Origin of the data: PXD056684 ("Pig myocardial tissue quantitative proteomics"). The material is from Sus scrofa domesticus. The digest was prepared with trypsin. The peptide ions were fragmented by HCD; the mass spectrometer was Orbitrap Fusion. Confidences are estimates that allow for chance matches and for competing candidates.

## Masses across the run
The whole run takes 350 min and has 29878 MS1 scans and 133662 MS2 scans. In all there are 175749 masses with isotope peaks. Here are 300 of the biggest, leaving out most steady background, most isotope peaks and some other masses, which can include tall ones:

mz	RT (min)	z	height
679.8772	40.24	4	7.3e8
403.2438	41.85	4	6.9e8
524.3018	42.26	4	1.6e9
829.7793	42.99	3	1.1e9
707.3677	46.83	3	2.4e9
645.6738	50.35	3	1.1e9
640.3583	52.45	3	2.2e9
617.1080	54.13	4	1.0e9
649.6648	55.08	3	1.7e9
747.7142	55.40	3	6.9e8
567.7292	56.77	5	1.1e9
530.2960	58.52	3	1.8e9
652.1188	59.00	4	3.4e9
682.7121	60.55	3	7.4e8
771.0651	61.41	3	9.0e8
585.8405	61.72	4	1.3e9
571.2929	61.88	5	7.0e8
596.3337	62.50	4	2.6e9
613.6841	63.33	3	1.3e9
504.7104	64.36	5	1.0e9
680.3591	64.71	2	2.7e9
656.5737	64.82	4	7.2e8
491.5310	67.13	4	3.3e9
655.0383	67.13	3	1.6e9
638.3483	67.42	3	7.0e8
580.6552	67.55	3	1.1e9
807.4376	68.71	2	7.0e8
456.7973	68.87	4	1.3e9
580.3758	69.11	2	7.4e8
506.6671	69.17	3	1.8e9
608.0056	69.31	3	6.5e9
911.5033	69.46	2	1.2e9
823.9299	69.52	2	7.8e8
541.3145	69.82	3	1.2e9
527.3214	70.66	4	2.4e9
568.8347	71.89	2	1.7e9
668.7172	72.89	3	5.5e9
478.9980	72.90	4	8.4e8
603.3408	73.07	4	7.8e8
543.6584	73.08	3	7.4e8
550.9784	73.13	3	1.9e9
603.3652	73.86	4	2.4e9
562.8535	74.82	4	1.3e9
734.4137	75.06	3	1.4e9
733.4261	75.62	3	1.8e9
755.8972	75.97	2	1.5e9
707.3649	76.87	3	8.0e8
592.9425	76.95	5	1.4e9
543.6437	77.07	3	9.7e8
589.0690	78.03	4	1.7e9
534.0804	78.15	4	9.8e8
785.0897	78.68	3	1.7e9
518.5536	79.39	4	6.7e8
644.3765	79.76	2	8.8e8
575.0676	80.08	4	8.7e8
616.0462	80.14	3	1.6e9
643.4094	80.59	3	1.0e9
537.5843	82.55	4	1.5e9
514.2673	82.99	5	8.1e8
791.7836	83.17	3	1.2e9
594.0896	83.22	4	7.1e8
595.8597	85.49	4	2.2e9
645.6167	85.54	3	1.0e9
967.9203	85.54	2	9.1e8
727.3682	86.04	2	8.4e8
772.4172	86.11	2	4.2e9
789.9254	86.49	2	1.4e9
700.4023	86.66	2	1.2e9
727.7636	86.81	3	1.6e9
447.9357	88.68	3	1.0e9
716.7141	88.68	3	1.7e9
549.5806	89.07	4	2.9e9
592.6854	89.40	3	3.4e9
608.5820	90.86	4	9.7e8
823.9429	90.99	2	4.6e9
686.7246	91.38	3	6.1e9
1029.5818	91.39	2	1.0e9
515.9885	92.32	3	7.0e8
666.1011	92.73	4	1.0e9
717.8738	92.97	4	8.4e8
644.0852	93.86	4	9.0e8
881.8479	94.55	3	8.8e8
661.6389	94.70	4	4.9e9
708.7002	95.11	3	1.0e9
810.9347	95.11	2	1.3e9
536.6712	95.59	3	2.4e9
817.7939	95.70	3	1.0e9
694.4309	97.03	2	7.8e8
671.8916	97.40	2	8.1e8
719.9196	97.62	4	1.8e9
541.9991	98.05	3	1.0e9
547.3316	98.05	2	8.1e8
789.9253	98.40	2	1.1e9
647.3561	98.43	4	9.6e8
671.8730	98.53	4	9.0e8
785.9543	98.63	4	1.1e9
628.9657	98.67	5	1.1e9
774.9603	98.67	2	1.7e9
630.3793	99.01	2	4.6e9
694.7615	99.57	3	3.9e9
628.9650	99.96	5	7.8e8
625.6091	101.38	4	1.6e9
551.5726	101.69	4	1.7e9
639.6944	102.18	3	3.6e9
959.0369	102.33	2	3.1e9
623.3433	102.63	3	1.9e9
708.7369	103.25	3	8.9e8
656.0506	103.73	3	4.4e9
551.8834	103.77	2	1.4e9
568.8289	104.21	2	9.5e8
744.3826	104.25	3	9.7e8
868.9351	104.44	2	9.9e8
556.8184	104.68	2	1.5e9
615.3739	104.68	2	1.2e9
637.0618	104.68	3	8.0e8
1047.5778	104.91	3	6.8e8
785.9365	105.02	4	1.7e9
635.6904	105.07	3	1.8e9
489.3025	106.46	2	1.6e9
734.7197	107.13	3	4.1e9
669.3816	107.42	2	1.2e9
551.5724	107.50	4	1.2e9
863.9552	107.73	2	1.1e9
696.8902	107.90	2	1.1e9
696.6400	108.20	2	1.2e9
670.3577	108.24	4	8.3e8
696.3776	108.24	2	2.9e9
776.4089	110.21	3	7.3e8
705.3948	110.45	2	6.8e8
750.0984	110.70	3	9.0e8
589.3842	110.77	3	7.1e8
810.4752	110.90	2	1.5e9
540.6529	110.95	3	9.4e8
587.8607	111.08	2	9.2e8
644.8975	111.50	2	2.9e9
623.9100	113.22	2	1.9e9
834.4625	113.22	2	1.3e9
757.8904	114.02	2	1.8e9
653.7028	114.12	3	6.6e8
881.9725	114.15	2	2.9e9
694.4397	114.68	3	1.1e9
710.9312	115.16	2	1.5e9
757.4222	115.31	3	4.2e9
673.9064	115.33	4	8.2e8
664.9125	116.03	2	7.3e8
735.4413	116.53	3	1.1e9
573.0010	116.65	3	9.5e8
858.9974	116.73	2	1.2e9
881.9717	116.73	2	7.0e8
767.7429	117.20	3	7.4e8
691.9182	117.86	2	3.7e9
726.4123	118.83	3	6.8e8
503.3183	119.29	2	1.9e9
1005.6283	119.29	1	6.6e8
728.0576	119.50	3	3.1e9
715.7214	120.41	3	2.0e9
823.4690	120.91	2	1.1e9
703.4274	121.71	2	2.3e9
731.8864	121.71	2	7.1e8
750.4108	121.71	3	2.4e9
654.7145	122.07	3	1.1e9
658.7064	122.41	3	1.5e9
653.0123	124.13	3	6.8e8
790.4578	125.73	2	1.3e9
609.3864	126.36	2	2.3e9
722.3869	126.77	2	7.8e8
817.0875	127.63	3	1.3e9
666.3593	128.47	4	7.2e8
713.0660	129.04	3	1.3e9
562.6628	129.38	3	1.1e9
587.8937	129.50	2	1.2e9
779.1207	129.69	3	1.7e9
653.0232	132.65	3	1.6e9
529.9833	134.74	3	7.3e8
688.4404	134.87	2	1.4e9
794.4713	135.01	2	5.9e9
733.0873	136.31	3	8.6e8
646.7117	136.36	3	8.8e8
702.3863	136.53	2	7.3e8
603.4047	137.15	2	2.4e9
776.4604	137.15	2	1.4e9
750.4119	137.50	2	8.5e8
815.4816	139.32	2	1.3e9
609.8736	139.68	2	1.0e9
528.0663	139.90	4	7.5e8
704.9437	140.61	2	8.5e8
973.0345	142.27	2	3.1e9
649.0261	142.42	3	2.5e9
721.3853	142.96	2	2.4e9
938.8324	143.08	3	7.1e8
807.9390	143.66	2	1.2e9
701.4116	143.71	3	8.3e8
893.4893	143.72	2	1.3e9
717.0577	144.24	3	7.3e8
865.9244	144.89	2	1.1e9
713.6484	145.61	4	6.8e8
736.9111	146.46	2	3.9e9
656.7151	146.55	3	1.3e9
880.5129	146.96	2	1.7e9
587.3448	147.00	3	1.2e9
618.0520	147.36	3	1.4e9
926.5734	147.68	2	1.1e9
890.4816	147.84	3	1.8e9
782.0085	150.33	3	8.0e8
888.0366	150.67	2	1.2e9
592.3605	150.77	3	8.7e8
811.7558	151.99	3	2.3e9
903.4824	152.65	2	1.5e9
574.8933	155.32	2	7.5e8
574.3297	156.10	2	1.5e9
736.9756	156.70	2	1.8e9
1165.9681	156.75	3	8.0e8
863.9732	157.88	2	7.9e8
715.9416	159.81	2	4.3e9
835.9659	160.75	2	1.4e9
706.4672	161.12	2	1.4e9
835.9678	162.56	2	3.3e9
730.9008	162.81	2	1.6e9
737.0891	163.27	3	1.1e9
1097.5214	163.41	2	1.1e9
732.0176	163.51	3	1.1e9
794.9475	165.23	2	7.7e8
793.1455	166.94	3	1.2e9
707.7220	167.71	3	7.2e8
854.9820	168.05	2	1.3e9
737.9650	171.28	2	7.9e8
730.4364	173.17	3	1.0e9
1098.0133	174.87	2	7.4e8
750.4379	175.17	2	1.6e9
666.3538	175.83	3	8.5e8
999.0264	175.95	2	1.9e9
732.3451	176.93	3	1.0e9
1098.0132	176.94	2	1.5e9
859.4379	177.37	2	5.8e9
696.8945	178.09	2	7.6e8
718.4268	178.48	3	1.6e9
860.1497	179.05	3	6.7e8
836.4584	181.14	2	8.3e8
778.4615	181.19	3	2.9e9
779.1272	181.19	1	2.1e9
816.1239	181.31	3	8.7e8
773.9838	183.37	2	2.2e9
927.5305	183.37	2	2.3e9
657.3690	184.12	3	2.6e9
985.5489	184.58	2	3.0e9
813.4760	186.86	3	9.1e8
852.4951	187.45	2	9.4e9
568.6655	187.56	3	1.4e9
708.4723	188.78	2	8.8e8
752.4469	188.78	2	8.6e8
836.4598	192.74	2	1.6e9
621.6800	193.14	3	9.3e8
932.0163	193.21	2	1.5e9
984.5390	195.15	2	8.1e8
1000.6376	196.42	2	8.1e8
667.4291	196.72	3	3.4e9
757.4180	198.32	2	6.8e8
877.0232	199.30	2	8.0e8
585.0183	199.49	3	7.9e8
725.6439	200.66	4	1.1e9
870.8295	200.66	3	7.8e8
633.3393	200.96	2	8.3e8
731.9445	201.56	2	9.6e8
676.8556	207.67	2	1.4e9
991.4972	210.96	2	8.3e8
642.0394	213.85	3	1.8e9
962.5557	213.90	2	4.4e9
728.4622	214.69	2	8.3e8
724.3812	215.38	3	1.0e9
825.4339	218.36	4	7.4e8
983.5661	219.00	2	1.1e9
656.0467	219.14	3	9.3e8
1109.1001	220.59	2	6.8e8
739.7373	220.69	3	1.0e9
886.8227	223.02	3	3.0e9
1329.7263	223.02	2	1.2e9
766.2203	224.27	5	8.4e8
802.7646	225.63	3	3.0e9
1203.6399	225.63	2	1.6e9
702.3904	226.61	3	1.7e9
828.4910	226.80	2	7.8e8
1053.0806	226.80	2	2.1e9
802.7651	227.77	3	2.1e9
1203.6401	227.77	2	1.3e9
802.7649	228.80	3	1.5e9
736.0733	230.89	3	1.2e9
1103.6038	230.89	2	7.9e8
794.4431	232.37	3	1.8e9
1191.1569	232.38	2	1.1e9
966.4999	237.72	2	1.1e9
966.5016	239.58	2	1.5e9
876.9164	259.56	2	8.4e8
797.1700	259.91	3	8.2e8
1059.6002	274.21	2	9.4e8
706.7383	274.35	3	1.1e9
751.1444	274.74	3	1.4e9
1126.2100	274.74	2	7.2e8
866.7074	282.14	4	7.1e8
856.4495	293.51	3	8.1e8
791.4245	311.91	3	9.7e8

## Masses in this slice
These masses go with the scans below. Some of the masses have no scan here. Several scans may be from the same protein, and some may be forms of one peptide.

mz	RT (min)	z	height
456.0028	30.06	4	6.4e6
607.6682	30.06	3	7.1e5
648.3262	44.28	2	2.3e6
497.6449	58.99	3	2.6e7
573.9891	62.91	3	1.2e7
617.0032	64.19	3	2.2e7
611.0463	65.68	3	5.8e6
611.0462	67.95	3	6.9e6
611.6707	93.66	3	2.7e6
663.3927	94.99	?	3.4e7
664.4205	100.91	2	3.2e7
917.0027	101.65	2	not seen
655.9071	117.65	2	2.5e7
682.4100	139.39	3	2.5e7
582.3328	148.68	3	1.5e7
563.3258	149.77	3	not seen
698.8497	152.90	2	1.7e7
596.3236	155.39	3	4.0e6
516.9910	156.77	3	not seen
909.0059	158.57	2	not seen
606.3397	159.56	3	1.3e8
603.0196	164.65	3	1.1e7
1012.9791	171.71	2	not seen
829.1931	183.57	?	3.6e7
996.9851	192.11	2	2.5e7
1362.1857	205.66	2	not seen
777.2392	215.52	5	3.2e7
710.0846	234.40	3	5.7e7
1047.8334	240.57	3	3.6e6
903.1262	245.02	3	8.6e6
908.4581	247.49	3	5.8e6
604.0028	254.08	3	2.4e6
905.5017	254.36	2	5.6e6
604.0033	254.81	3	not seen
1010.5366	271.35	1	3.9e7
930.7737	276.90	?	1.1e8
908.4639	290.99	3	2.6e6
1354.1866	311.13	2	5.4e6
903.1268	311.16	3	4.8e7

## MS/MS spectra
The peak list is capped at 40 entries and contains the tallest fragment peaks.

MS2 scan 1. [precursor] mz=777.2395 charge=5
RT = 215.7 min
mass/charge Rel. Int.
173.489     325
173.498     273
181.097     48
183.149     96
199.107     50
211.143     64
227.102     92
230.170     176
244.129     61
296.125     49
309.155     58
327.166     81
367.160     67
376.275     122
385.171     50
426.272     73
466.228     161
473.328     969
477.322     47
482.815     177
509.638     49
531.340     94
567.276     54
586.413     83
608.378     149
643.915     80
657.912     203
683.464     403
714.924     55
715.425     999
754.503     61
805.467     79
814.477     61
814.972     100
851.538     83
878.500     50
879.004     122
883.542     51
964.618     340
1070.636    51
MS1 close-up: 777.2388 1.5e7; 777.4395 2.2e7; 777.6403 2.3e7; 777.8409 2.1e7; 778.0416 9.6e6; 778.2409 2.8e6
Assignments: none
Peptide call: not identified

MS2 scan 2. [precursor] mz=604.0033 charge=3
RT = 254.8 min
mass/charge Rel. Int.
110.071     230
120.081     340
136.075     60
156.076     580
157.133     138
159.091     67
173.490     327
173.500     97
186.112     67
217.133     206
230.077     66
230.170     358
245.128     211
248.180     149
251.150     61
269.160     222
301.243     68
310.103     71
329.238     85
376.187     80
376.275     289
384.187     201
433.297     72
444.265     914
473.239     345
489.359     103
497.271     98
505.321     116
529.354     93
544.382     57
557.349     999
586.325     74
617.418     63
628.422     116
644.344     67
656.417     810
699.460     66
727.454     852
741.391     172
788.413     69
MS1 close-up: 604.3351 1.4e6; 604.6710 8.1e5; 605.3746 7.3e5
Assignments:
- y1, 156.076
- y2, 269.160
- y3, 384.187
- y4, 497.271
- y5, 644.344
- y6, 741.391
- b1, 329.238
- b2, 444.265
- b3, 557.349
- b4, 656.417
- b5, 727.454
- y2-H2O, 251.150
- a1, 301.243
- a3, 529.354
- a4, 628.422
- a5, 699.460
- int PF-CO, 217.133
- int ND, 230.077
- int PF, 245.128
- int FID, 376.187
- int DPFI, 473.239
- int PFIDL, 586.325
- immonium H, 110.071
- immonium F, 120.081
- intact tag, 230.170
Peptide call: [TMT6plex]-VDIVAINDPFIDLH
Chance of being right: 99%

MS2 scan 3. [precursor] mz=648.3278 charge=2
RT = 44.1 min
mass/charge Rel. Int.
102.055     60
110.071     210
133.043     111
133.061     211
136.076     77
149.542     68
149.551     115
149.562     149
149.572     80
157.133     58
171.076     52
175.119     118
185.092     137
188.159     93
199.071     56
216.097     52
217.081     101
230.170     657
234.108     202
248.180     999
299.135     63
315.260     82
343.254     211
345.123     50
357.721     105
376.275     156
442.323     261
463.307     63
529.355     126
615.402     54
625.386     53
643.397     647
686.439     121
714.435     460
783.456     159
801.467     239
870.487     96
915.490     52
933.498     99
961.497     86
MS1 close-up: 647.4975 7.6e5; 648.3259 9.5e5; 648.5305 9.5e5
Assignments:
- y1, 133.061
- y2, 234.108
- b1, 343.254
- b2, 442.323
- b3, 529.355
- b4, 643.397
- b5, 714.435
- b6, 801.467
- b7, 961.497
- y2-H2O, 216.097
- y2-NH3, 217.081
- b4-H2O, 625.386
- b6-H2O, 783.456
- a1, 315.260
- a4, 615.402
- a5, 686.439
- a7, 933.498
- immonium C(cam), 133.043
- intact tag, 230.170
Peptide call: [TMT6plex]-IVSNASC[Carbamidomethyl]TTN
Chance of being right: 99%

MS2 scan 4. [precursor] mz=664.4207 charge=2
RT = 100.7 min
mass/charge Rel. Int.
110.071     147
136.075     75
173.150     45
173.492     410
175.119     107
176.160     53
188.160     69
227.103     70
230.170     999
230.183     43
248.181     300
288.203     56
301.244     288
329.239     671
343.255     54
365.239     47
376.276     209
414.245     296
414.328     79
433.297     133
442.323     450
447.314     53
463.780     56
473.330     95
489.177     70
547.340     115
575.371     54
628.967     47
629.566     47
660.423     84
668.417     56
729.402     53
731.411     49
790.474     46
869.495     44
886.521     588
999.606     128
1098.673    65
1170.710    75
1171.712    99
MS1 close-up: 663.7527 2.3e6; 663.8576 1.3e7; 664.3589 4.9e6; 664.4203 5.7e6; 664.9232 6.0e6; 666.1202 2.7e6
Assignments:
- y1, 376.276
- y2, 433.297
- y3, 547.340
- y4, 660.423
- y6, 886.521
- y7, 999.606
- b1, 329.239
- b2, 442.323
- b4, 668.417
- y6-NH3, 869.495
- a1, 301.244
- a2, 414.328
- int PE, 227.103
- intact tag, 230.170
Peptide call: [TMT6plex]-VIPELNGK[TMT6plex]
Chance of being right: 99%

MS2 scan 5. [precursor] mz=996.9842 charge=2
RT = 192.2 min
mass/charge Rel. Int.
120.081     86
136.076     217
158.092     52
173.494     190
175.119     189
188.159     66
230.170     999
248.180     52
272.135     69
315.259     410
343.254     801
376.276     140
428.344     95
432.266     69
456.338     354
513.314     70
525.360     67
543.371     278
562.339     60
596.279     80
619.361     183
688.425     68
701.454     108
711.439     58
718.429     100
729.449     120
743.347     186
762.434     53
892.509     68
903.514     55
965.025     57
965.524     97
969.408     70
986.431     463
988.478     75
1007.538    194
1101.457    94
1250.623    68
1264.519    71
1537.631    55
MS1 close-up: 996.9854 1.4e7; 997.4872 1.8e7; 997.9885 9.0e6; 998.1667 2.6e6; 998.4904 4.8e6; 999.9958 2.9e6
Assignments:
- y1, 175.119
- y5, 596.279
- y6, 743.347
- y8, 986.431
- y9, 1101.457
- y10, 1264.519
- y12, 1537.631
- b1, 343.254
- b2, 456.338
- b3, 543.371
- b4, 729.449
- b5, 892.509
- b6, 1007.538
- b8, 1250.623
- y1-NH3, 158.092
- y2-NH3, 272.135
- y8-NH3, 969.408
- b3-H2O, 525.360
- b4-H2O, 711.439
- a1, 315.259
- a2, 428.344
- a4, 701.454
- parent-NH3²⁺, 988.478
- immonium F, 120.081
- immonium Y, 136.076
- intact tag, 230.170
Peptide call: [TMT6plex]-LISWYDNEFGYSNR
Chance of being right: 99%

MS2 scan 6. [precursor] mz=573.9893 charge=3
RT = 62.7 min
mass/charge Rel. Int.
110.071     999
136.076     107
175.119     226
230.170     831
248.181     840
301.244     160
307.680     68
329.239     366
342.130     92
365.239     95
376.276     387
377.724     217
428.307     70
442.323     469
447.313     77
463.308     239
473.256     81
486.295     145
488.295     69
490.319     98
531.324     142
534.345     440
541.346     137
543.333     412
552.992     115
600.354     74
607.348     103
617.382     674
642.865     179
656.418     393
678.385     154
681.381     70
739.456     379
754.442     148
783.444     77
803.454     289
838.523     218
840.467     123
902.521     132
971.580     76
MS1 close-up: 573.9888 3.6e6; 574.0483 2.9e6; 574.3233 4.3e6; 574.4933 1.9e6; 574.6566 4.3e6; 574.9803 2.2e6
Assignments:
- y1, 376.276
- y2, 463.308
- y3, 534.345
- y4, 681.381
- b1, 329.239
- b2, 428.307
- b3, 543.333
- b4, 656.418
- b5, 803.454
- b6, 902.521
- y4-CH4SO, 617.382
- y5-CH4SO, 754.442
- b5-CH4SO, 739.456
- b6-CH4SO, 838.523
- a1, 301.244
- immonium H, 110.071
- intact tag, 230.170
Peptide call: [TMT6plex]-VVDLM[Oxidation]VHM[Oxidation]ASK[TMT6plex]
Chance of being right: 99%

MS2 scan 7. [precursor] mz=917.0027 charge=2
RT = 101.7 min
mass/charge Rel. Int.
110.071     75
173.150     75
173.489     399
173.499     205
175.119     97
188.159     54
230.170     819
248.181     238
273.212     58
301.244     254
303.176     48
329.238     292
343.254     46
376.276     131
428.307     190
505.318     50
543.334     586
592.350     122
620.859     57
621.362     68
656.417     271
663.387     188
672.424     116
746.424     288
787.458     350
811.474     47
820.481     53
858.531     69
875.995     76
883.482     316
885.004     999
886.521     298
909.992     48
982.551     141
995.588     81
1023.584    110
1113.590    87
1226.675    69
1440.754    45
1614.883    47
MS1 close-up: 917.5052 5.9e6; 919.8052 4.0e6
Compared with scan 6, this peptide measures about 113.04 Da heavier. The peaks in common include that scan's b1, b2, b3 and b4.
Assignments:
- y2, 505.318
- y3, 592.350
- y4, 663.387
- b1, 329.238
- b2, 428.307
- b3, 543.334
- b4, 656.417
- b5, 787.458
- b6, 886.521
- b7, 1023.584
- y5-CH4SO, 746.424
- y6-CH4SO, 883.482
- y7-CH4SO, 982.551
- y8-CH4SO, 1113.590
- y9-CH4SO, 1226.675
- a1, 301.244
- a6, 858.531
- a7, 995.588
- parent-CH4SO²⁺, 885.004
- immonium H, 110.071
- intact tag, 230.170
Peptide call: [TMT6plex]-VVDLMVHM[Oxidation]ASK[TMT6plex]E
Chance of being right: 99%

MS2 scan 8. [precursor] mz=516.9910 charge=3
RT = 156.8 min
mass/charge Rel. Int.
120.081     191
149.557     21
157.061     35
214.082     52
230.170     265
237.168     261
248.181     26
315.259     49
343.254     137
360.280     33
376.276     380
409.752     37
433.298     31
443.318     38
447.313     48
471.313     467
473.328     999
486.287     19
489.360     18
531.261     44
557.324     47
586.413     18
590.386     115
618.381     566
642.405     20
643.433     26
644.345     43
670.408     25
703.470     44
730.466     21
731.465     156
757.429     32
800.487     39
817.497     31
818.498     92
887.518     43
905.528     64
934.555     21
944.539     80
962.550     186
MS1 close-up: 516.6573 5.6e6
Assignments:
- y1, 376.276
- y2, 433.298
- y4, 643.433
- y5, 730.466
- y6, 817.497
- b1, 343.254
- b5, 731.465
- b6, 818.498
- b7, 905.528
- b6-H2O, 800.487
- b7-H2O, 887.518
- a1, 315.259
- a5, 703.470
- intact tag, 230.170
Peptide call: [TMT6plex]-IPPPPSSLPGK[TMT6plex] via the M+1 peak
Chance of being right: 90%

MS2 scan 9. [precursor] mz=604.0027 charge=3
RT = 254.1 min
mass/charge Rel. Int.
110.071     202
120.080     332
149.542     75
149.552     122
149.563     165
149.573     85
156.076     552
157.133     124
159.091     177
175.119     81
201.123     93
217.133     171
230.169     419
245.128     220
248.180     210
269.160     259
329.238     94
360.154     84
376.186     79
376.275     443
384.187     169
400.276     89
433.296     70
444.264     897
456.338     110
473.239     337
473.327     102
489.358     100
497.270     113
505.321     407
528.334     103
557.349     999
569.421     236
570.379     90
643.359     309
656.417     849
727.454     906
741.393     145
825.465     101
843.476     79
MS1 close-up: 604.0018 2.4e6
The same precursor as scan 2. Recurring here: scan 2's b3, b4, b5, y1, y2, y3, y4 and y6.
Assignments:
- y1, 156.076
- y2, 269.160
- y3, 384.187
- y4, 497.270
- y6, 741.393
- b1, 329.238
- b2, 444.264
- b3, 557.349
- b4, 656.417
- b5, 727.454
- int PF-CO, 217.133
- int PF, 245.128
- int DPF, 360.154
- int FID, 376.186
- int DPFI, 473.239
- immonium H, 110.071
- immonium F, 120.080
- intact tag, 230.169
Peptide call: [TMT6plex]-VDIVAINDPFIDLH
Chance of being right: 99%

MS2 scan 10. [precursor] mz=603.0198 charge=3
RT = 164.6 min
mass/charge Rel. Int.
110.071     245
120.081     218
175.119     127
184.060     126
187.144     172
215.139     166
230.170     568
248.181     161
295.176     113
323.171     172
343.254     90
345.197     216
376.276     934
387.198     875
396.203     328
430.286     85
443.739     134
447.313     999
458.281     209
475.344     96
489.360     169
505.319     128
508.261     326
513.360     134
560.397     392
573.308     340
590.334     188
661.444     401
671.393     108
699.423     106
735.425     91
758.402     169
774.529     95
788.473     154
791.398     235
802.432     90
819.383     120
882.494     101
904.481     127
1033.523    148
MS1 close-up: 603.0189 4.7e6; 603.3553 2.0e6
Assignments: none
Peptide call: no peptide assigned

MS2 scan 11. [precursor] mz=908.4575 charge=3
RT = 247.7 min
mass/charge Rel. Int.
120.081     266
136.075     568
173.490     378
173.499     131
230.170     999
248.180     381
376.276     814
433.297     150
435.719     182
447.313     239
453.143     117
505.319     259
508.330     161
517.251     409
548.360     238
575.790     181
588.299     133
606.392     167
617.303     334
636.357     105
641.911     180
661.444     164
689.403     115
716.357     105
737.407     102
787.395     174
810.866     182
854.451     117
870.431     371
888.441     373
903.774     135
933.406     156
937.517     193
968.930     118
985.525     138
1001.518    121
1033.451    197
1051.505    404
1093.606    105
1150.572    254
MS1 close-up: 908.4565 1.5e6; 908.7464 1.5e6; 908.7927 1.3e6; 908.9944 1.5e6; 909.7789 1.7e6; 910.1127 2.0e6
Assignments:
- y1, 376.276
- y2, 505.319
- y5, 854.451
- y6, 1001.518
- b3, 588.299
- b5, 716.357
- b6, 787.395
- b7, 888.441
- b8, 1051.505
- b9, 1150.572
- y4-CH4SO, 689.403
- y6-CH4SO, 937.517
- y8-CH4SO, 1093.606
- b7-H2O, 870.431
- immonium F, 120.081
- immonium Y, 136.075
- intact tag, 230.170
Peptide call: [TMT6plex]-WGDAGATYVVESTGVFTTM[Oxidation]EK[TMT6plex]
Chance of being right: 99%

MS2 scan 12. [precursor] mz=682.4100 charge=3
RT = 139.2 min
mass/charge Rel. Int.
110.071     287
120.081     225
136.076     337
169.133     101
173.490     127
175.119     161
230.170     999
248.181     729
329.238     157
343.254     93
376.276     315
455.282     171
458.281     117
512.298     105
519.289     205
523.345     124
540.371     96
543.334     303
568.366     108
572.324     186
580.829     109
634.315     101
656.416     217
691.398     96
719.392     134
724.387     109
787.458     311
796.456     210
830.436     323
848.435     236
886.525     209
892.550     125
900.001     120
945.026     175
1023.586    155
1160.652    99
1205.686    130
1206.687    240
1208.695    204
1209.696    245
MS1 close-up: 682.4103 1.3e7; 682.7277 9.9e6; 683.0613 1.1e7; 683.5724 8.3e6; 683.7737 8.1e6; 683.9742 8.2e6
Against scan 6, the neutral mass is about 325.26 Da heavier. Recurring here: scan 6's b1, b3, b4 and y1.
Assignments:
- y1, 376.276
- b1, 329.238
- b3, 543.334
- b4, 656.416
- b5, 787.458
- b6, 886.525
- b7, 1023.586
- b7²⁺, 512.298
- immonium H, 110.071
- intact tag, 230.170
Peptide call: [TMT6plex]-VVDLMVHMASK[TMT6plex]K[TMT6plex]
Chance of being right: 99%
Likely co-fragmented peptide: [TMT6plex]-IDNFEYSDPVDGSISR, 3+, precursor 681.67. Ions: y1 175.119, b2 458.281, y5 519.289, b3 572.324, y6 634.315, b4 719.392, y8 830.436, b5 848.435

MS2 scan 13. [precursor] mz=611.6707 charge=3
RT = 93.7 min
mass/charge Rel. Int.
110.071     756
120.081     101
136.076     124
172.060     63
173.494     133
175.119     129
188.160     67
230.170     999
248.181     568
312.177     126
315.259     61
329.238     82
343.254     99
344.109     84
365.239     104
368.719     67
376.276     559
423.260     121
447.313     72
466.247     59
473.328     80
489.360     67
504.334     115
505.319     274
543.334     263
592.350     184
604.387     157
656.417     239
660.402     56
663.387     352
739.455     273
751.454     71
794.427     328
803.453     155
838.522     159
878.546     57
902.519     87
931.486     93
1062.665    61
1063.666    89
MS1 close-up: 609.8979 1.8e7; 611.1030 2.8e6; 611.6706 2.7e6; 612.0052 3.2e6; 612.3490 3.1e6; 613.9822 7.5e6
Same neutral mass as scan 7, at another charge, but 8 min earlier. A modification may sit on another residue here, which would move the fragments between the two sites. The peaks in common include that scan's b1, b3, b4, y2, y3 and y4.
Assignments:
- y2, 505.319
- y3, 592.350
- y4, 663.387
- y5, 794.427
- y6, 931.486
- y6²⁺, 466.247
- b1, 329.238
- b3, 543.334
- b4, 656.417
- b5, 803.453
- b6, 902.519
- b5-CH4SO, 739.455
- b6-CH4SO, 838.522
- immonium H, 110.071
- intact tag, 230.170
Peptide call: [TMT6plex]-VVDLM[Oxidation]VHMASK[TMT6plex]E
Chance of being right: 99%

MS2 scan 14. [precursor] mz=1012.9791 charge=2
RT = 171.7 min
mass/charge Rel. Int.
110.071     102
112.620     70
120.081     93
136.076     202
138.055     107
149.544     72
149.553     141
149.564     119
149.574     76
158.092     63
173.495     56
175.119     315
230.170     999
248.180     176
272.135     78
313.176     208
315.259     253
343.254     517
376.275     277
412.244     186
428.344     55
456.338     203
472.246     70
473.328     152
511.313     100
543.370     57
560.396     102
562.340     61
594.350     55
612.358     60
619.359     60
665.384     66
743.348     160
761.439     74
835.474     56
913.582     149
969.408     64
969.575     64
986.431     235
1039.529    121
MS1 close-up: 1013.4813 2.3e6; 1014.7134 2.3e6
Against scan 5, the neutral mass is about 31.99 Da heavier. The peaks in common include scan 5's b1, b2, b3, y1, y6 and y8. Moved by the same mass: scan 5's b4 to 761.439, b6 to 1039.529.
Assignments:
- y1, 175.119
- y6, 743.348
- y8, 986.431
- b1, 343.254
- b2, 456.338
- b3, 543.370
- b4, 761.439
- b6, 1039.529
- y1-NH3, 158.092
- y2-NH3, 272.135
- y8-NH3, 969.408
- a1, 315.259
- a2, 428.344
- immonium F, 120.081
- immonium Y, 136.076
- intact tag, 230.170
Peptide call: [TMT6plex]-LISW[Dioxidation]YDNEFGYSNR
Chance of being right: 90%

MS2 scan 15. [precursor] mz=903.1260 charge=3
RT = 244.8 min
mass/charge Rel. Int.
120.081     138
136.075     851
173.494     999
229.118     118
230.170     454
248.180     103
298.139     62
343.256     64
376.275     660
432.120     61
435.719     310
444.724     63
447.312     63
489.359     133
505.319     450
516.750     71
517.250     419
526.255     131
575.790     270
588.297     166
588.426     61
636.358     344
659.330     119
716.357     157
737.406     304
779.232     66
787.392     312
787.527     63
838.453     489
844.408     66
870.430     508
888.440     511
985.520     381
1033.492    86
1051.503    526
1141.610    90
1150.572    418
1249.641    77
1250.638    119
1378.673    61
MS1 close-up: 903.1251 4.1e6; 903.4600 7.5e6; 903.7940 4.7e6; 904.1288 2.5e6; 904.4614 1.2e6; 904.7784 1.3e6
Against scan 11, the neutral mass is about 15.99 Da lighter. Recurring here: that scan's b3, b5, b6, b7, b8, b9, y1 and y2. Shifted by that mass: scan 11's y5 to 838.453, y6 to 985.520.
Assignments:
- y1, 376.275
- y2, 505.319
- y3, 636.358
- y4, 737.406
- y5, 838.453
- y6, 985.520
- y8, 1141.610
- b3, 588.297
- b4, 659.330
- b5, 716.357
- b6, 787.392
- b7, 888.440
- b8, 1051.503
- b9, 1150.572
- b10, 1249.641
- b11, 1378.673
- b7-H2O, 870.430
- b8-H2O, 1033.492
- int VE, 229.118
- immonium F, 120.081
- immonium Y, 136.075
- intact tag, 230.170
- b10+i, 1250.638
Peptide call: [TMT6plex]-WGDAGATYVVESTGVFTTMEK[TMT6plex]
Chance of being right: 99%

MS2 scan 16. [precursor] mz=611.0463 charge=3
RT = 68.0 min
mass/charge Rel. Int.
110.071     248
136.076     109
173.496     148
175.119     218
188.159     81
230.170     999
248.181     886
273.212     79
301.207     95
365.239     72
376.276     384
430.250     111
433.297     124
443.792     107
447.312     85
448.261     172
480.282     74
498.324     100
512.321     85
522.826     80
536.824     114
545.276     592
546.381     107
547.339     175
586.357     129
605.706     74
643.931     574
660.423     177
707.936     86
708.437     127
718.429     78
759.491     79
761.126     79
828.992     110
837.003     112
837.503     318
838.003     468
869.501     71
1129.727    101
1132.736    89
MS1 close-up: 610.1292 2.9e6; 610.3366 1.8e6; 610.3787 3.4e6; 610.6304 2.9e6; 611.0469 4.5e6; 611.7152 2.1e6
Assignments:
- y1, 376.276
- y2, 433.297
- y3, 547.339
- y4, 660.423
- y5, 759.491
- y8²⁺, 643.931
- b1, 301.207
- b2, 430.250
- b3, 545.276
- b5²⁺, 480.282
- b6²⁺, 536.824
- b7²⁺, 586.357
- a1, 273.212
- intact tag, 230.170
Peptide call: [TMT6plex]-AEN[Deamidated]GK[TMT6plex]LVINGK[TMT6plex]
Chance of being right: 99%

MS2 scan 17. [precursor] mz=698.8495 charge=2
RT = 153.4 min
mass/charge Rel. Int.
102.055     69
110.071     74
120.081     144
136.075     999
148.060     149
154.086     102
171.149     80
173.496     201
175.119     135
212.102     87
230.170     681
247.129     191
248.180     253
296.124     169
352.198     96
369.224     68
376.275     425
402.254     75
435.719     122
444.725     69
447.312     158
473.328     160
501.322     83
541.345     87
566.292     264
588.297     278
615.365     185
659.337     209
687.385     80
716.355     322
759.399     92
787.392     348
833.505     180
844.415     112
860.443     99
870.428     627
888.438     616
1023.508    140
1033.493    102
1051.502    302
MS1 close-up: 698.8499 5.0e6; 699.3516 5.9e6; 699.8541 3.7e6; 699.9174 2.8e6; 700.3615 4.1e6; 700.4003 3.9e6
Against scan 15, the neutral mass is about 1310.67 Da lighter. The peaks in common include scan 15's b3, b4, b5, b6, b7 and b8.
Assignments:
- y1, 148.060
- y2, 247.129
- b3, 588.297
- b4, 659.337
- b5, 716.355
- b6, 787.392
- b7, 888.438
- b8, 1051.502
- b7-H2O, 870.428
- b8-H2O, 1033.493
- a6, 759.399
- a7, 860.443
- a8, 1023.508
- immonium E, 102.055
- immonium Y, 136.075
- intact tag, 230.170
Peptide call: [TMT6plex]-WGDAGATYVVE
Chance of being right: 99%

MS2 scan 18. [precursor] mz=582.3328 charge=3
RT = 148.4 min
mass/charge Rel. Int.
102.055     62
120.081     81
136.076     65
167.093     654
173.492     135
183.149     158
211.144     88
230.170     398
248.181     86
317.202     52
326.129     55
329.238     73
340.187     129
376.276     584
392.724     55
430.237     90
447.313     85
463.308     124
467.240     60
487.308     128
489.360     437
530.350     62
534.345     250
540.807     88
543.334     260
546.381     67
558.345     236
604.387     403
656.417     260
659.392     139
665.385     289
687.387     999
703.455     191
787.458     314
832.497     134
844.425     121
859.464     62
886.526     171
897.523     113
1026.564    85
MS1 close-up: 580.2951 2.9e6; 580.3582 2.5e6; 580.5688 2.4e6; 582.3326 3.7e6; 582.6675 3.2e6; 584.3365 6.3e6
Against scan 6, this peptide measures about 25.03 Da heavier. Recurring here: that scan's b1, b3, b4, y1, y2 and y3.
Assignments:
- y1, 376.276
- y2, 463.308
- y3, 534.345
- y4, 665.385
- y5, 859.464
- y5²⁺, 430.237
- b1, 329.238
- b3, 543.334
- b4, 656.417
- b5, 787.458
- b6, 886.526
- b7²⁺, 540.807
- intact tag, 230.170
Peptide call: [TMT6plex]-VVDLMVH[Carbamidomethyl]MASK[TMT6plex]
Chance of being right: 90%

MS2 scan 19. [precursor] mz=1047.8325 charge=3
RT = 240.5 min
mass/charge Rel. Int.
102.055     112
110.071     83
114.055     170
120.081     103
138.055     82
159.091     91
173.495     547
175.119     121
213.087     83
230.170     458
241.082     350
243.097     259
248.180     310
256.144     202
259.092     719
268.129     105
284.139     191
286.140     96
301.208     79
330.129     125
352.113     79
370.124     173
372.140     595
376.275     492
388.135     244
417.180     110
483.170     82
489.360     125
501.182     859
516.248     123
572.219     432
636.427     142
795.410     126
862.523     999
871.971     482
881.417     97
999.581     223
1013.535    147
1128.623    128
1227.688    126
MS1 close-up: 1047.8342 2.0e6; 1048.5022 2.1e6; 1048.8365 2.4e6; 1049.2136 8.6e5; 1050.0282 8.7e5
Assignments:
- y1, 376.275
- y2, 489.360
- y3, 636.427
- y5, 862.523
- y6, 999.581
- y7, 1128.623
- y8, 1227.688
- y13²⁺, 871.971
- y15²⁺, 1013.535
- b1, 114.055
- b2, 243.097
- b3, 372.140
- b4, 501.182
- b5, 572.219
- b4-H2O, 483.170
- int DP, 213.087
- int EE-H2O, 241.082
- int PW-CO, 256.144
- int EE, 259.092
- int PST-H2O, 268.129
- int PW, 284.139
- int PST, 286.140
- int EEA, 330.129
- int EEE-H2O, 370.124
- int EEE, 388.135
- int PSTM, 417.180
- int PSTMV, 516.248
- immonium E, 102.055
- immonium H, 110.071
- immonium F, 120.081
- immonium W, 159.091
- intact tag, 230.170
Peptide call: [Acetyl]-AEEEALGGDSDPWPSTMVVEHPEFLK[TMT6plex]
Chance of being right: 99%

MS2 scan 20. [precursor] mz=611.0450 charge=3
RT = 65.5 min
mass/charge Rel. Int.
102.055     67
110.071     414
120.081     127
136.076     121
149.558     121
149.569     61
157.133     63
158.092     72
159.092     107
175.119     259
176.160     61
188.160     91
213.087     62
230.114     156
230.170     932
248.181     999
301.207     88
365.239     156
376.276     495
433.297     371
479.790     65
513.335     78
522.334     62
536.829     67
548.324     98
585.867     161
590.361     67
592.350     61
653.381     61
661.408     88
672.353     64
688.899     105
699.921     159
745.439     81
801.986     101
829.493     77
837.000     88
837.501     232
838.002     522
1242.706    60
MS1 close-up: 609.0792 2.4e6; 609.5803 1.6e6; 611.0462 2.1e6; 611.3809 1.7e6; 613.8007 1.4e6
Same precursor as scan 16, but 2 min earlier. A modification may sit on another residue here, which would move the fragments between the two sites. Recurring here: scan 16's b1, y1 and y2.
Assignments:
- y1, 376.276
- y2, 433.297
- y3, 548.324
- y4, 661.408
- b1, 301.207
- b5²⁺, 479.790
- b7²⁺, 585.867
- b9²⁺, 699.921
- immonium E, 102.055
- intact tag, 230.170
Peptide call: [TMT6plex]-AENGK[TMT6plex]LVIN[Deamidated]GK[TMT6plex]
Chance of being right: 99%

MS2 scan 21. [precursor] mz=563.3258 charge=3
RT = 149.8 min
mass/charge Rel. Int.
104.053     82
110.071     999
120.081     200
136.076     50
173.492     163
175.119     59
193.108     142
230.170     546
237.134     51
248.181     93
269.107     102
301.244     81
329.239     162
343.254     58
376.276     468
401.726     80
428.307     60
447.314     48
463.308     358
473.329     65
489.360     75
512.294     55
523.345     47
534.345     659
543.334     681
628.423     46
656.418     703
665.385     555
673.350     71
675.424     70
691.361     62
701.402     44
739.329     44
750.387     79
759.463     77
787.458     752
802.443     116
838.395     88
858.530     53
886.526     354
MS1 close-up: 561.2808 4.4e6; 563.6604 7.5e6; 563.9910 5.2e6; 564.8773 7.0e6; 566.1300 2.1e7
Against scan 18, the neutral mass is about 57.02 Da lighter. Shared peaks include that scan's b3, b4, b5, b6, y1, y2, y3 and y4. Moved by the same mass, divided by the ion's charge: that scan's b7²⁺ to 512.294, y5 to 802.443, y5²⁺ to 401.726.
Assignments:
- y1, 376.276
- y2, 463.308
- y3, 534.345
- y4, 665.385
- y5, 802.443
- y5²⁺, 401.726
- b1, 329.239
- b2, 428.307
- b3, 543.334
- b4, 656.418
- b5, 787.458
- b6, 886.526
- b7²⁺, 512.294
- a1, 301.244
- a4, 628.423
- a5, 759.463
- a6, 858.530
- int VH, 237.134
- int HM, 269.107
- immonium M, 104.053
- immonium H, 110.071
- intact tag, 230.170
Peptide call: [TMT6plex]-VVDLMVHMASK[TMT6plex]
Chance of being right: 99%

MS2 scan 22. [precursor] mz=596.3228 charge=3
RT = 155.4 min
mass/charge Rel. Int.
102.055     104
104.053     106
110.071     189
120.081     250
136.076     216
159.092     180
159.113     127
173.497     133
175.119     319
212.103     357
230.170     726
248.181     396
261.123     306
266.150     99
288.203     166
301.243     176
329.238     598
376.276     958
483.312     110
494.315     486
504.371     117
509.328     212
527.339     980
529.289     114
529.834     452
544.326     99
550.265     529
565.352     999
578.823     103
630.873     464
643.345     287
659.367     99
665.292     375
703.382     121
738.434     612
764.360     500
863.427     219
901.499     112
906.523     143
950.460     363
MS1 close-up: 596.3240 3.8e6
Assignments: none
Peptide call: not identified

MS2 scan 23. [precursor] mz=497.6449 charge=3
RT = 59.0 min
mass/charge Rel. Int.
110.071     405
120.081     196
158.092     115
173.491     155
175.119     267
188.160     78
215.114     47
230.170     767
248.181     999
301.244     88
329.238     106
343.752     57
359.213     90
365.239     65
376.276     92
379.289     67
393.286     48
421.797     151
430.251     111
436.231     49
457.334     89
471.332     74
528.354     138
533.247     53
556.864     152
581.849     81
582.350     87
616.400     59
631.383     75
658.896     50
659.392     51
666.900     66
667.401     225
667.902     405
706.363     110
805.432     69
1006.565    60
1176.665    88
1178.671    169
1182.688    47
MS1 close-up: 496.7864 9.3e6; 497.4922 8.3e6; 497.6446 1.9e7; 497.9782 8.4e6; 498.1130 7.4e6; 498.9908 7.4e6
Assignments:
- y1, 175.119
- y4, 436.231
- y7, 706.363
- y8, 805.432
- y9²⁺, 581.849
- b1, 329.238
- b2²⁺, 343.752
- b3²⁺, 393.286
- b4²⁺, 421.797
- b5²⁺, 471.332
- b6²⁺, 528.354
- b7²⁺, 556.864
- y1-NH3, 158.092
- y2-NH3, 215.114
- y5-NH3, 533.247
- a1, 301.244
- immonium F, 120.081
- intact tag, 230.170
- y9²⁺+i, 582.350
Peptide call: [TMT6plex]-VK[TMT6plex]VGVNGFGR
Chance of being right: 99%

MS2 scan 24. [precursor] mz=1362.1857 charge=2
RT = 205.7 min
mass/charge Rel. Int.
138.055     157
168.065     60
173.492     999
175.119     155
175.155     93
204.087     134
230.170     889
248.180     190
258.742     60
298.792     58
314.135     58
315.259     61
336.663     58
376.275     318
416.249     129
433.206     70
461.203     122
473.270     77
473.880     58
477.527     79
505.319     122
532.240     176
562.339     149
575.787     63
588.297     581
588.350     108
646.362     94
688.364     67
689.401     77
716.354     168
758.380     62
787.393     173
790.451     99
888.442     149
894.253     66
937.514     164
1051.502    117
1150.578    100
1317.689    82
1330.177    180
Same neutral mass as scan 11, in a different charge state, but 42 min earlier. The peaks in common include that scan's b3, b5, b6, b7, b8, b9, y1 and y2.
Assignments:
- y1, 376.275
- y2, 505.319
- b1, 416.249
- b2, 473.270
- b3, 588.297
- b5, 716.354
- b6, 787.393
- b7, 888.442
- b8, 1051.502
- b9, 1150.578
- y4-CH4SO, 689.401
- y5-CH4SO, 790.451
- y6-CH4SO, 937.514
- a5, 688.364
- parent-CH4SO²⁺, 1330.177
- intact tag, 230.170
Peptide call: [TMT6plex]-WGDAGATYVVESTGVFTTM[Oxidation]EK[TMT6plex]
Chance of being right: 99%

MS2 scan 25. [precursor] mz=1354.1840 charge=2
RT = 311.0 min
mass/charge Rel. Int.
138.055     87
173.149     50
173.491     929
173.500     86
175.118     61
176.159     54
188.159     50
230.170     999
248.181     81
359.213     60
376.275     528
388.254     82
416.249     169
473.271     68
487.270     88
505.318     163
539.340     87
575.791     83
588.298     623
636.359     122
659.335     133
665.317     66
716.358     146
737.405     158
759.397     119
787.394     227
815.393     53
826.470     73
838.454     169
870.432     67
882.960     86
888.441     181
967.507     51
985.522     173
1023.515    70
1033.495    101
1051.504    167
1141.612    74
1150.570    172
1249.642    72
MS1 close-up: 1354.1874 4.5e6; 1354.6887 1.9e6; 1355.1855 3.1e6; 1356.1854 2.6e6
The same neutral mass as scan 15, at another charge, but 66 min later. The peaks in common include that scan's b10, y1, y2, y3, y4, y5, y6 and y8.
Assignments:
- y1, 376.275
- y2, 505.318
- y3, 636.359
- y4, 737.405
- y5, 838.454
- y6, 985.522
- y8, 1141.612
- b1, 416.249
- b2, 473.271
- b3, 588.298
- b4, 659.335
- b5, 716.358
- b6, 787.394
- b7, 888.441
- b8, 1051.504
- b9, 1150.570
- b10, 1249.642
- y6-H2O, 967.507
- b7-H2O, 870.432
- b8-H2O, 1033.495
- a1, 388.254
- a6, 759.397
- a8, 1023.515
- intact tag, 230.170
Peptide call: [TMT6plex]-WGDAGATYVVESTGVFTTMEK[TMT6plex]
Chance of being right: 99%

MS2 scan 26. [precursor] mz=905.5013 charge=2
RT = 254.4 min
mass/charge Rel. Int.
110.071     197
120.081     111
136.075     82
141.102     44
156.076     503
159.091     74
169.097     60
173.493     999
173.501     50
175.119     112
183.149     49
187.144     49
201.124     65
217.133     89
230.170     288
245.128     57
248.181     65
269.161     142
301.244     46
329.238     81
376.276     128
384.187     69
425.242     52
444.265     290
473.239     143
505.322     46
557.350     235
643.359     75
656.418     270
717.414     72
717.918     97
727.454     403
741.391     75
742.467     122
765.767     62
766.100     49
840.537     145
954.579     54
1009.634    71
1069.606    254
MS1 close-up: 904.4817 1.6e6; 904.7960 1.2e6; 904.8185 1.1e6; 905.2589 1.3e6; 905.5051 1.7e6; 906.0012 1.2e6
Same neutral mass as scan 2, in a different charge state and at about the same time. Shared peaks include that scan's b2, b3, b4, b5, y1, y2, y3 and y6.
Assignments:
- y1, 156.076
- y2, 269.161
- y3, 384.187
- y6, 741.391
- b1, 329.238
- b2, 444.265
- b3, 557.350
- b4, 656.418
- b5, 727.454
- b6, 840.537
- b7, 954.579
- b8, 1069.606
- a1, 301.244
- int PF-CO, 217.133
- int PF, 245.128
- int DPFI, 473.239
- immonium H, 110.071
- immonium F, 120.081
- intact tag, 230.170
Peptide call: [TMT6plex]-VDIVAINDPFIDLH
Chance of being right: 99%

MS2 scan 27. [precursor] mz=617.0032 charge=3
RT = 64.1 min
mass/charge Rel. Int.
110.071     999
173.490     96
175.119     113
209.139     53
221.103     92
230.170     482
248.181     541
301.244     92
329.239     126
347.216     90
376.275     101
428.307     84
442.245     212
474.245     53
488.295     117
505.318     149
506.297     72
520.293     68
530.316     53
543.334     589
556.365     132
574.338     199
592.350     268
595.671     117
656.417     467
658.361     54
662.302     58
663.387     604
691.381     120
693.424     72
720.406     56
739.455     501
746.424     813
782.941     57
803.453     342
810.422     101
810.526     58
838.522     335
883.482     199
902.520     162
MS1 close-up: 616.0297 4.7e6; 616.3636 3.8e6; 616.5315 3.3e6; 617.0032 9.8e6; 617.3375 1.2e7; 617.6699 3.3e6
Relative to scan 7, this peptide measures about 16.00 Da heavier. Recurring here: scan 7's b1, b2, b3, b4, y2, y3 and y4. Moved by the same mass: scan 7's b5 to 803.453, b6 to 902.520.
Assignments:
- y2, 505.318
- y3, 592.350
- y4, 663.387
- y5, 810.422
- y6²⁺, 474.245
- b1, 329.239
- b2, 428.307
- b3, 543.334
- b4, 656.417
- b5, 803.453
- b6, 902.520
- b7²⁺, 520.293
- y2-NH3, 488.295
- y3-H2O, 574.338
- y5-CH4SO, 746.424
- y6-CH4SO, 883.482
- y6-CH4SO²⁺, 442.245
- b5-CH4SO, 739.455
- b6-CH4SO, 838.522
- a1, 301.244
- parent-CH4SO³⁺, 595.671
- immonium H, 110.071
- intact tag, 230.170
Peptide call: [TMT6plex]-VVDLM[Oxidation]VHM[Oxidation]ASK[TMT6plex]E
Chance of being right: 99%

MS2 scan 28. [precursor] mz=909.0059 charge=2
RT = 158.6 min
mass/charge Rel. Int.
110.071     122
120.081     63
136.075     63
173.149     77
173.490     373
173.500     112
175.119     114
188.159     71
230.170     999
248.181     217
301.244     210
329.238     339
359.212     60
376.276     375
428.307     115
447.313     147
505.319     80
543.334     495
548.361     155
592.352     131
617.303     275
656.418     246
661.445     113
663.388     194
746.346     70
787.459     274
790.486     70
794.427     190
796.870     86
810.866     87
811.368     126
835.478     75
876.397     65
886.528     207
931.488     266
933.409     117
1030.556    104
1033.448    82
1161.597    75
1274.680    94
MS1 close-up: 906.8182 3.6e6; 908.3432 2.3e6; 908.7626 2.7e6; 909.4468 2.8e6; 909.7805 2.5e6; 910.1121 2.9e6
Against scan 13, this peptide measures about 15.99 Da lighter. The peaks in common include scan 13's b1, b3, b4, y2, y3, y4, y5 and y6. Shifted by that mass: scan 13's b5 to 787.459, b6 to 886.528.
Assignments:
- y2, 505.319
- y3, 592.352
- y4, 663.388
- y5, 794.427
- y6, 931.488
- y7, 1030.556
- y8, 1161.597
- y9, 1274.680
- b1, 329.238
- b2, 428.307
- b3, 543.334
- b4, 656.418
- b5, 787.459
- b6, 886.528
- b11²⁺, 835.478
- a1, 301.244
- immonium H, 110.071
- intact tag, 230.170
Peptide call: [TMT6plex]-VVDLMVHMASK[TMT6plex]E
Chance of being right: 99%

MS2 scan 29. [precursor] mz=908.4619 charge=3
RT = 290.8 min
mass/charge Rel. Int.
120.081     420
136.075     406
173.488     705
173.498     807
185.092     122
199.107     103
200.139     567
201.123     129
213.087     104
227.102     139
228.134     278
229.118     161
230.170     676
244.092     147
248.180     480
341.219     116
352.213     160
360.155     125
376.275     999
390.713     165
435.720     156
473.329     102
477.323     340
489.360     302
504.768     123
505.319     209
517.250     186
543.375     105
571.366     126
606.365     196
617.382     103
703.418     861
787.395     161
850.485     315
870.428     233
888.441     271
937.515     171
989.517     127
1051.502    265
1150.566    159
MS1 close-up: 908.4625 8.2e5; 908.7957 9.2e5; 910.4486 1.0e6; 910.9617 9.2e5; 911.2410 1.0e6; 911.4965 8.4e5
Same neutral mass as scan 24, in a different charge state, but 85 min later. Recurring here: that scan's b6, b7, b8, b9, y1 and y2.
Assignments:
- y1, 376.275
- y2, 505.319
- b6, 787.395
- b7, 888.441
- b8, 1051.502
- b9, 1150.566
- y6-CH4SO, 937.515
- b7-H2O, 870.428
- int GDA, 244.092
- immonium F, 120.081
- immonium Y, 136.075
- intact tag, 230.170
Peptide call: [TMT6plex]-WGDAGATYVVESTGVFTTM[Oxidation]EK[TMT6plex]
Chance of being right: 90%

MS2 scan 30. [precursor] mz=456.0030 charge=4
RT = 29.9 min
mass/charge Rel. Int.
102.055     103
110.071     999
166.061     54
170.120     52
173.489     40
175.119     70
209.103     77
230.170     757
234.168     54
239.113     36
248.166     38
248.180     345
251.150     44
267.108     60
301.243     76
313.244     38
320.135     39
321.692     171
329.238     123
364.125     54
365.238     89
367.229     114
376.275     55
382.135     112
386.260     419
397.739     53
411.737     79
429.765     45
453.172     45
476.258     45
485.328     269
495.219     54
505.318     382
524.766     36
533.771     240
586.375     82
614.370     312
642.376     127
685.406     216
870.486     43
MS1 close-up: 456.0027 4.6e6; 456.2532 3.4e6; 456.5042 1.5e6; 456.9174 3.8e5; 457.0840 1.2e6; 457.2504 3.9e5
Assignments:
- y2, 505.318
- y3, 642.376
- y3²⁺, 321.692
- y5, 870.486
- b1, 329.238
- b2, 386.260
- b3, 485.328
- b4, 614.370
- b5, 685.406
- b6²⁺, 411.737
- b7²⁺, 476.258
- b8²⁺, 533.771
- b8-H2O²⁺, 524.766
- a1, 301.243
- a4, 586.375
- int AH, 209.103
- int HE-CO, 239.113
- int IH, 251.150
- int HE, 267.108
- int HED-H2O, 364.125
- int HED, 382.135
- int AHED, 453.172
- int HEDI, 495.219
- immonium E, 102.055
- immonium H, 110.071
- intact tag, 230.170
Peptide call: [TMT6plex]-VGVEAHEDIHK[TMT6plex]E
Chance of being right: 99%

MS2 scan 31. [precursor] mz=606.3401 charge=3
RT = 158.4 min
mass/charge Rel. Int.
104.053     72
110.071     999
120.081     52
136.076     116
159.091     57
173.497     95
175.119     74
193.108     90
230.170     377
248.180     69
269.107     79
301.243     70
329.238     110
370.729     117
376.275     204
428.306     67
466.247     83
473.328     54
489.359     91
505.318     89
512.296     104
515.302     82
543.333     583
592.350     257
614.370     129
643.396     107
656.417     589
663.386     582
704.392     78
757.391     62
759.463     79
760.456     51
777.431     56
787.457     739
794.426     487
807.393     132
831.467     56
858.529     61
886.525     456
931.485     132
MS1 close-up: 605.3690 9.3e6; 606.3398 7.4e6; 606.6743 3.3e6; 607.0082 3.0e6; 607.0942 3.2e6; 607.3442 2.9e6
The same neutral mass as scan 28, in a different charge state and at about the same time. The peaks in common include that scan's b4, b5, b6, y2, y3, y4, y5 and y6.
Assignments:
- y2, 505.318
- y3, 592.350
- y4, 663.386
- y5, 794.426
- y6, 931.485
- y6²⁺, 466.247
- b1, 329.238
- b2, 428.306
- b3, 543.333
- b4, 656.417
- b5, 787.457
- b6, 886.525
- b7²⁺, 512.296
- a1, 301.243
- a5, 759.463
- a6, 858.529
- int HM, 269.107
- immonium M, 104.053
- immonium H, 110.071
- intact tag, 230.170
Peptide call: [TMT6plex]-VVDLMVHMASK[TMT6plex]E
Chance of being right: 99%

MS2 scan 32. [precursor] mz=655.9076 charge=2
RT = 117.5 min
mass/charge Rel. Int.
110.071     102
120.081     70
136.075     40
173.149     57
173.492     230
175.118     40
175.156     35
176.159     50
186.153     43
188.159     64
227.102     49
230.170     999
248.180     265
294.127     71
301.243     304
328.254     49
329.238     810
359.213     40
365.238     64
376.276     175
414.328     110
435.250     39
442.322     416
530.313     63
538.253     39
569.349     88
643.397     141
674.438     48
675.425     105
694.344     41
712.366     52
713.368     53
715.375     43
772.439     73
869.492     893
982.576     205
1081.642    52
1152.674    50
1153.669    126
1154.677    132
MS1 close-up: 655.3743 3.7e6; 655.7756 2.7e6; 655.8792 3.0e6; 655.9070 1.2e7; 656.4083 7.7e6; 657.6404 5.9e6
Compared with scan 4, this peptide measures about 17.03 Da lighter. The peaks in common include that scan's b1, b2 and y1. Moved by the same mass: scan 4's y3 to 530.313, y4 to 643.397, y6 to 869.492, y7 to 982.576.
Assignments:
- y1, 376.276
- y3, 530.313
- y4, 643.397
- y5, 772.439
- y6, 869.492
- y6²⁺, 435.250
- y7, 982.576
- b1, 329.238
- b2, 442.322
- a1, 301.243
- a2, 414.328
- int PE, 227.102
- intact tag, 230.170
Peptide call: [TMT6plex]-VIPELN[Ammonia-loss]GK[TMT6plex]
Chance of being right: 70%

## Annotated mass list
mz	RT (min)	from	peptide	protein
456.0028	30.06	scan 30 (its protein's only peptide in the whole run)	[TMT6plex]-VGVEAHEDIHK[TMT6plex]E	S100A8 (rests on one peptide)
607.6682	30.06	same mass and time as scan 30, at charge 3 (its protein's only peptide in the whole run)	[TMT6plex]-VGVEAHEDIHK[TMT6plex]E	S100A8 (rests on one peptide)
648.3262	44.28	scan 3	[TMT6plex]-IVSNASC[Carbamidomethyl]TTN	GAPDH
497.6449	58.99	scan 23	[TMT6plex]-VK[TMT6plex]VGVNGFGR	GAPDH
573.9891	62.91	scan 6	[TMT6plex]-VVDLM[Oxidation]VHM[Oxidation]ASK[TMT6plex]	GAPDH
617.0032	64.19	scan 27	[TMT6plex]-VVDLM[Oxidation]VHM[Oxidation]ASK[TMT6plex]E	GAPDH
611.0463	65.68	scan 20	[TMT6plex]-AENGK[TMT6plex]LVIN[Deamidated]GK[TMT6plex]	GAPDH
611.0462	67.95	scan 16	[TMT6plex]-AEN[Deamidated]GK[TMT6plex]LVINGK[TMT6plex]	GAPDH
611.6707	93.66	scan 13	[TMT6plex]-VVDLM[Oxidation]VHMASK[TMT6plex]E	GAPDH
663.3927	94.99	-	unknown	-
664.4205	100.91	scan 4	[TMT6plex]-VIPELNGK[TMT6plex]	GAPDH
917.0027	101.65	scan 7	[TMT6plex]-VVDLMVHM[Oxidation]ASK[TMT6plex]E	GAPDH
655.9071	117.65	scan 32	[TMT6plex]-VIPELN[Ammonia-loss]GK[TMT6plex] (uncertain)	GAPDH, if the peptide is right
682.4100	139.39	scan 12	[TMT6plex]-VVDLMVHMASK[TMT6plex]K[TMT6plex]	a variant or close relative of GAPDH
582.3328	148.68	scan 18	[TMT6plex]-VVDLMVH[Carbamidomethyl]MASK[TMT6plex]	GAPDH
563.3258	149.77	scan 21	[TMT6plex]-VVDLMVHMASK[TMT6plex]	GAPDH
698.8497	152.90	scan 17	[TMT6plex]-WGDAGATYVVE	GAPDH
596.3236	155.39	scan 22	unknown	-
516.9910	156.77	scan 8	[TMT6plex]-IPPPPSSLPGK[TMT6plex] via the M+1 peak	Signal peptide peptidase-like 2B (A0A8D0PNT7)
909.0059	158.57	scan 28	[TMT6plex]-VVDLMVHMASK[TMT6plex]E	GAPDH
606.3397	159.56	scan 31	[TMT6plex]-VVDLMVHMASK[TMT6plex]E	GAPDH
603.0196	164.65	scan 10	unknown	-
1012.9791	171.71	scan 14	[TMT6plex]-LISW[Dioxidation]YDNEFGYSNR	GAPDH
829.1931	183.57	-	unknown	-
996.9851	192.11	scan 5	[TMT6plex]-LISWYDNEFGYSNR	GAPDH
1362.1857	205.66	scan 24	[TMT6plex]-WGDAGATYVVESTGVFTTM[Oxidation]EK[TMT6plex]	GAPDH
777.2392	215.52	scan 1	unknown	-
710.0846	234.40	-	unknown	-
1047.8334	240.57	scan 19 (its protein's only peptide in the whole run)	[Acetyl]-AEEEALGGDSDPWPSTMVVEHPEFLK[TMT6plex]	Gelsolin (A0A8D1MTK0) (rests on one peptide)
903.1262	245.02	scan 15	[TMT6plex]-WGDAGATYVVESTGVFTTMEK[TMT6plex]	GAPDH
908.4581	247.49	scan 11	[TMT6plex]-WGDAGATYVVESTGVFTTM[Oxidation]EK[TMT6plex]	GAPDH
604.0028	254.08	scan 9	[TMT6plex]-VDIVAINDPFIDLH	GAPDH
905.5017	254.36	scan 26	[TMT6plex]-VDIVAINDPFIDLH	GAPDH
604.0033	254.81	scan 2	[TMT6plex]-VDIVAINDPFIDLH	GAPDH
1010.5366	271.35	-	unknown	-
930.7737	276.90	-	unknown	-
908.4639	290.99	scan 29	[TMT6plex]-WGDAGATYVVESTGVFTTM[Oxidation]EK[TMT6plex]	GAPDH
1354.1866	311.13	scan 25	[TMT6plex]-WGDAGATYVVESTGVFTTMEK[TMT6plex]	GAPDH
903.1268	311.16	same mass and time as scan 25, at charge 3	[TMT6plex]-WGDAGATYVVESTGVFTTMEK[TMT6plex]	GAPDH

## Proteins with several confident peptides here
- Scans 2, 3, 4, 5, 6, 7, 9, 11, 12, 13, 14, 15, 16, 17, 18, 20, 21, 23, 24, 25, 26, 27, 28, 29 and 31: 11 peptides of Glyceraldehyde-3-phosphate dehydrogenase (GAPDH, P00355) or of its close relatives. Scan 32 may belong here too.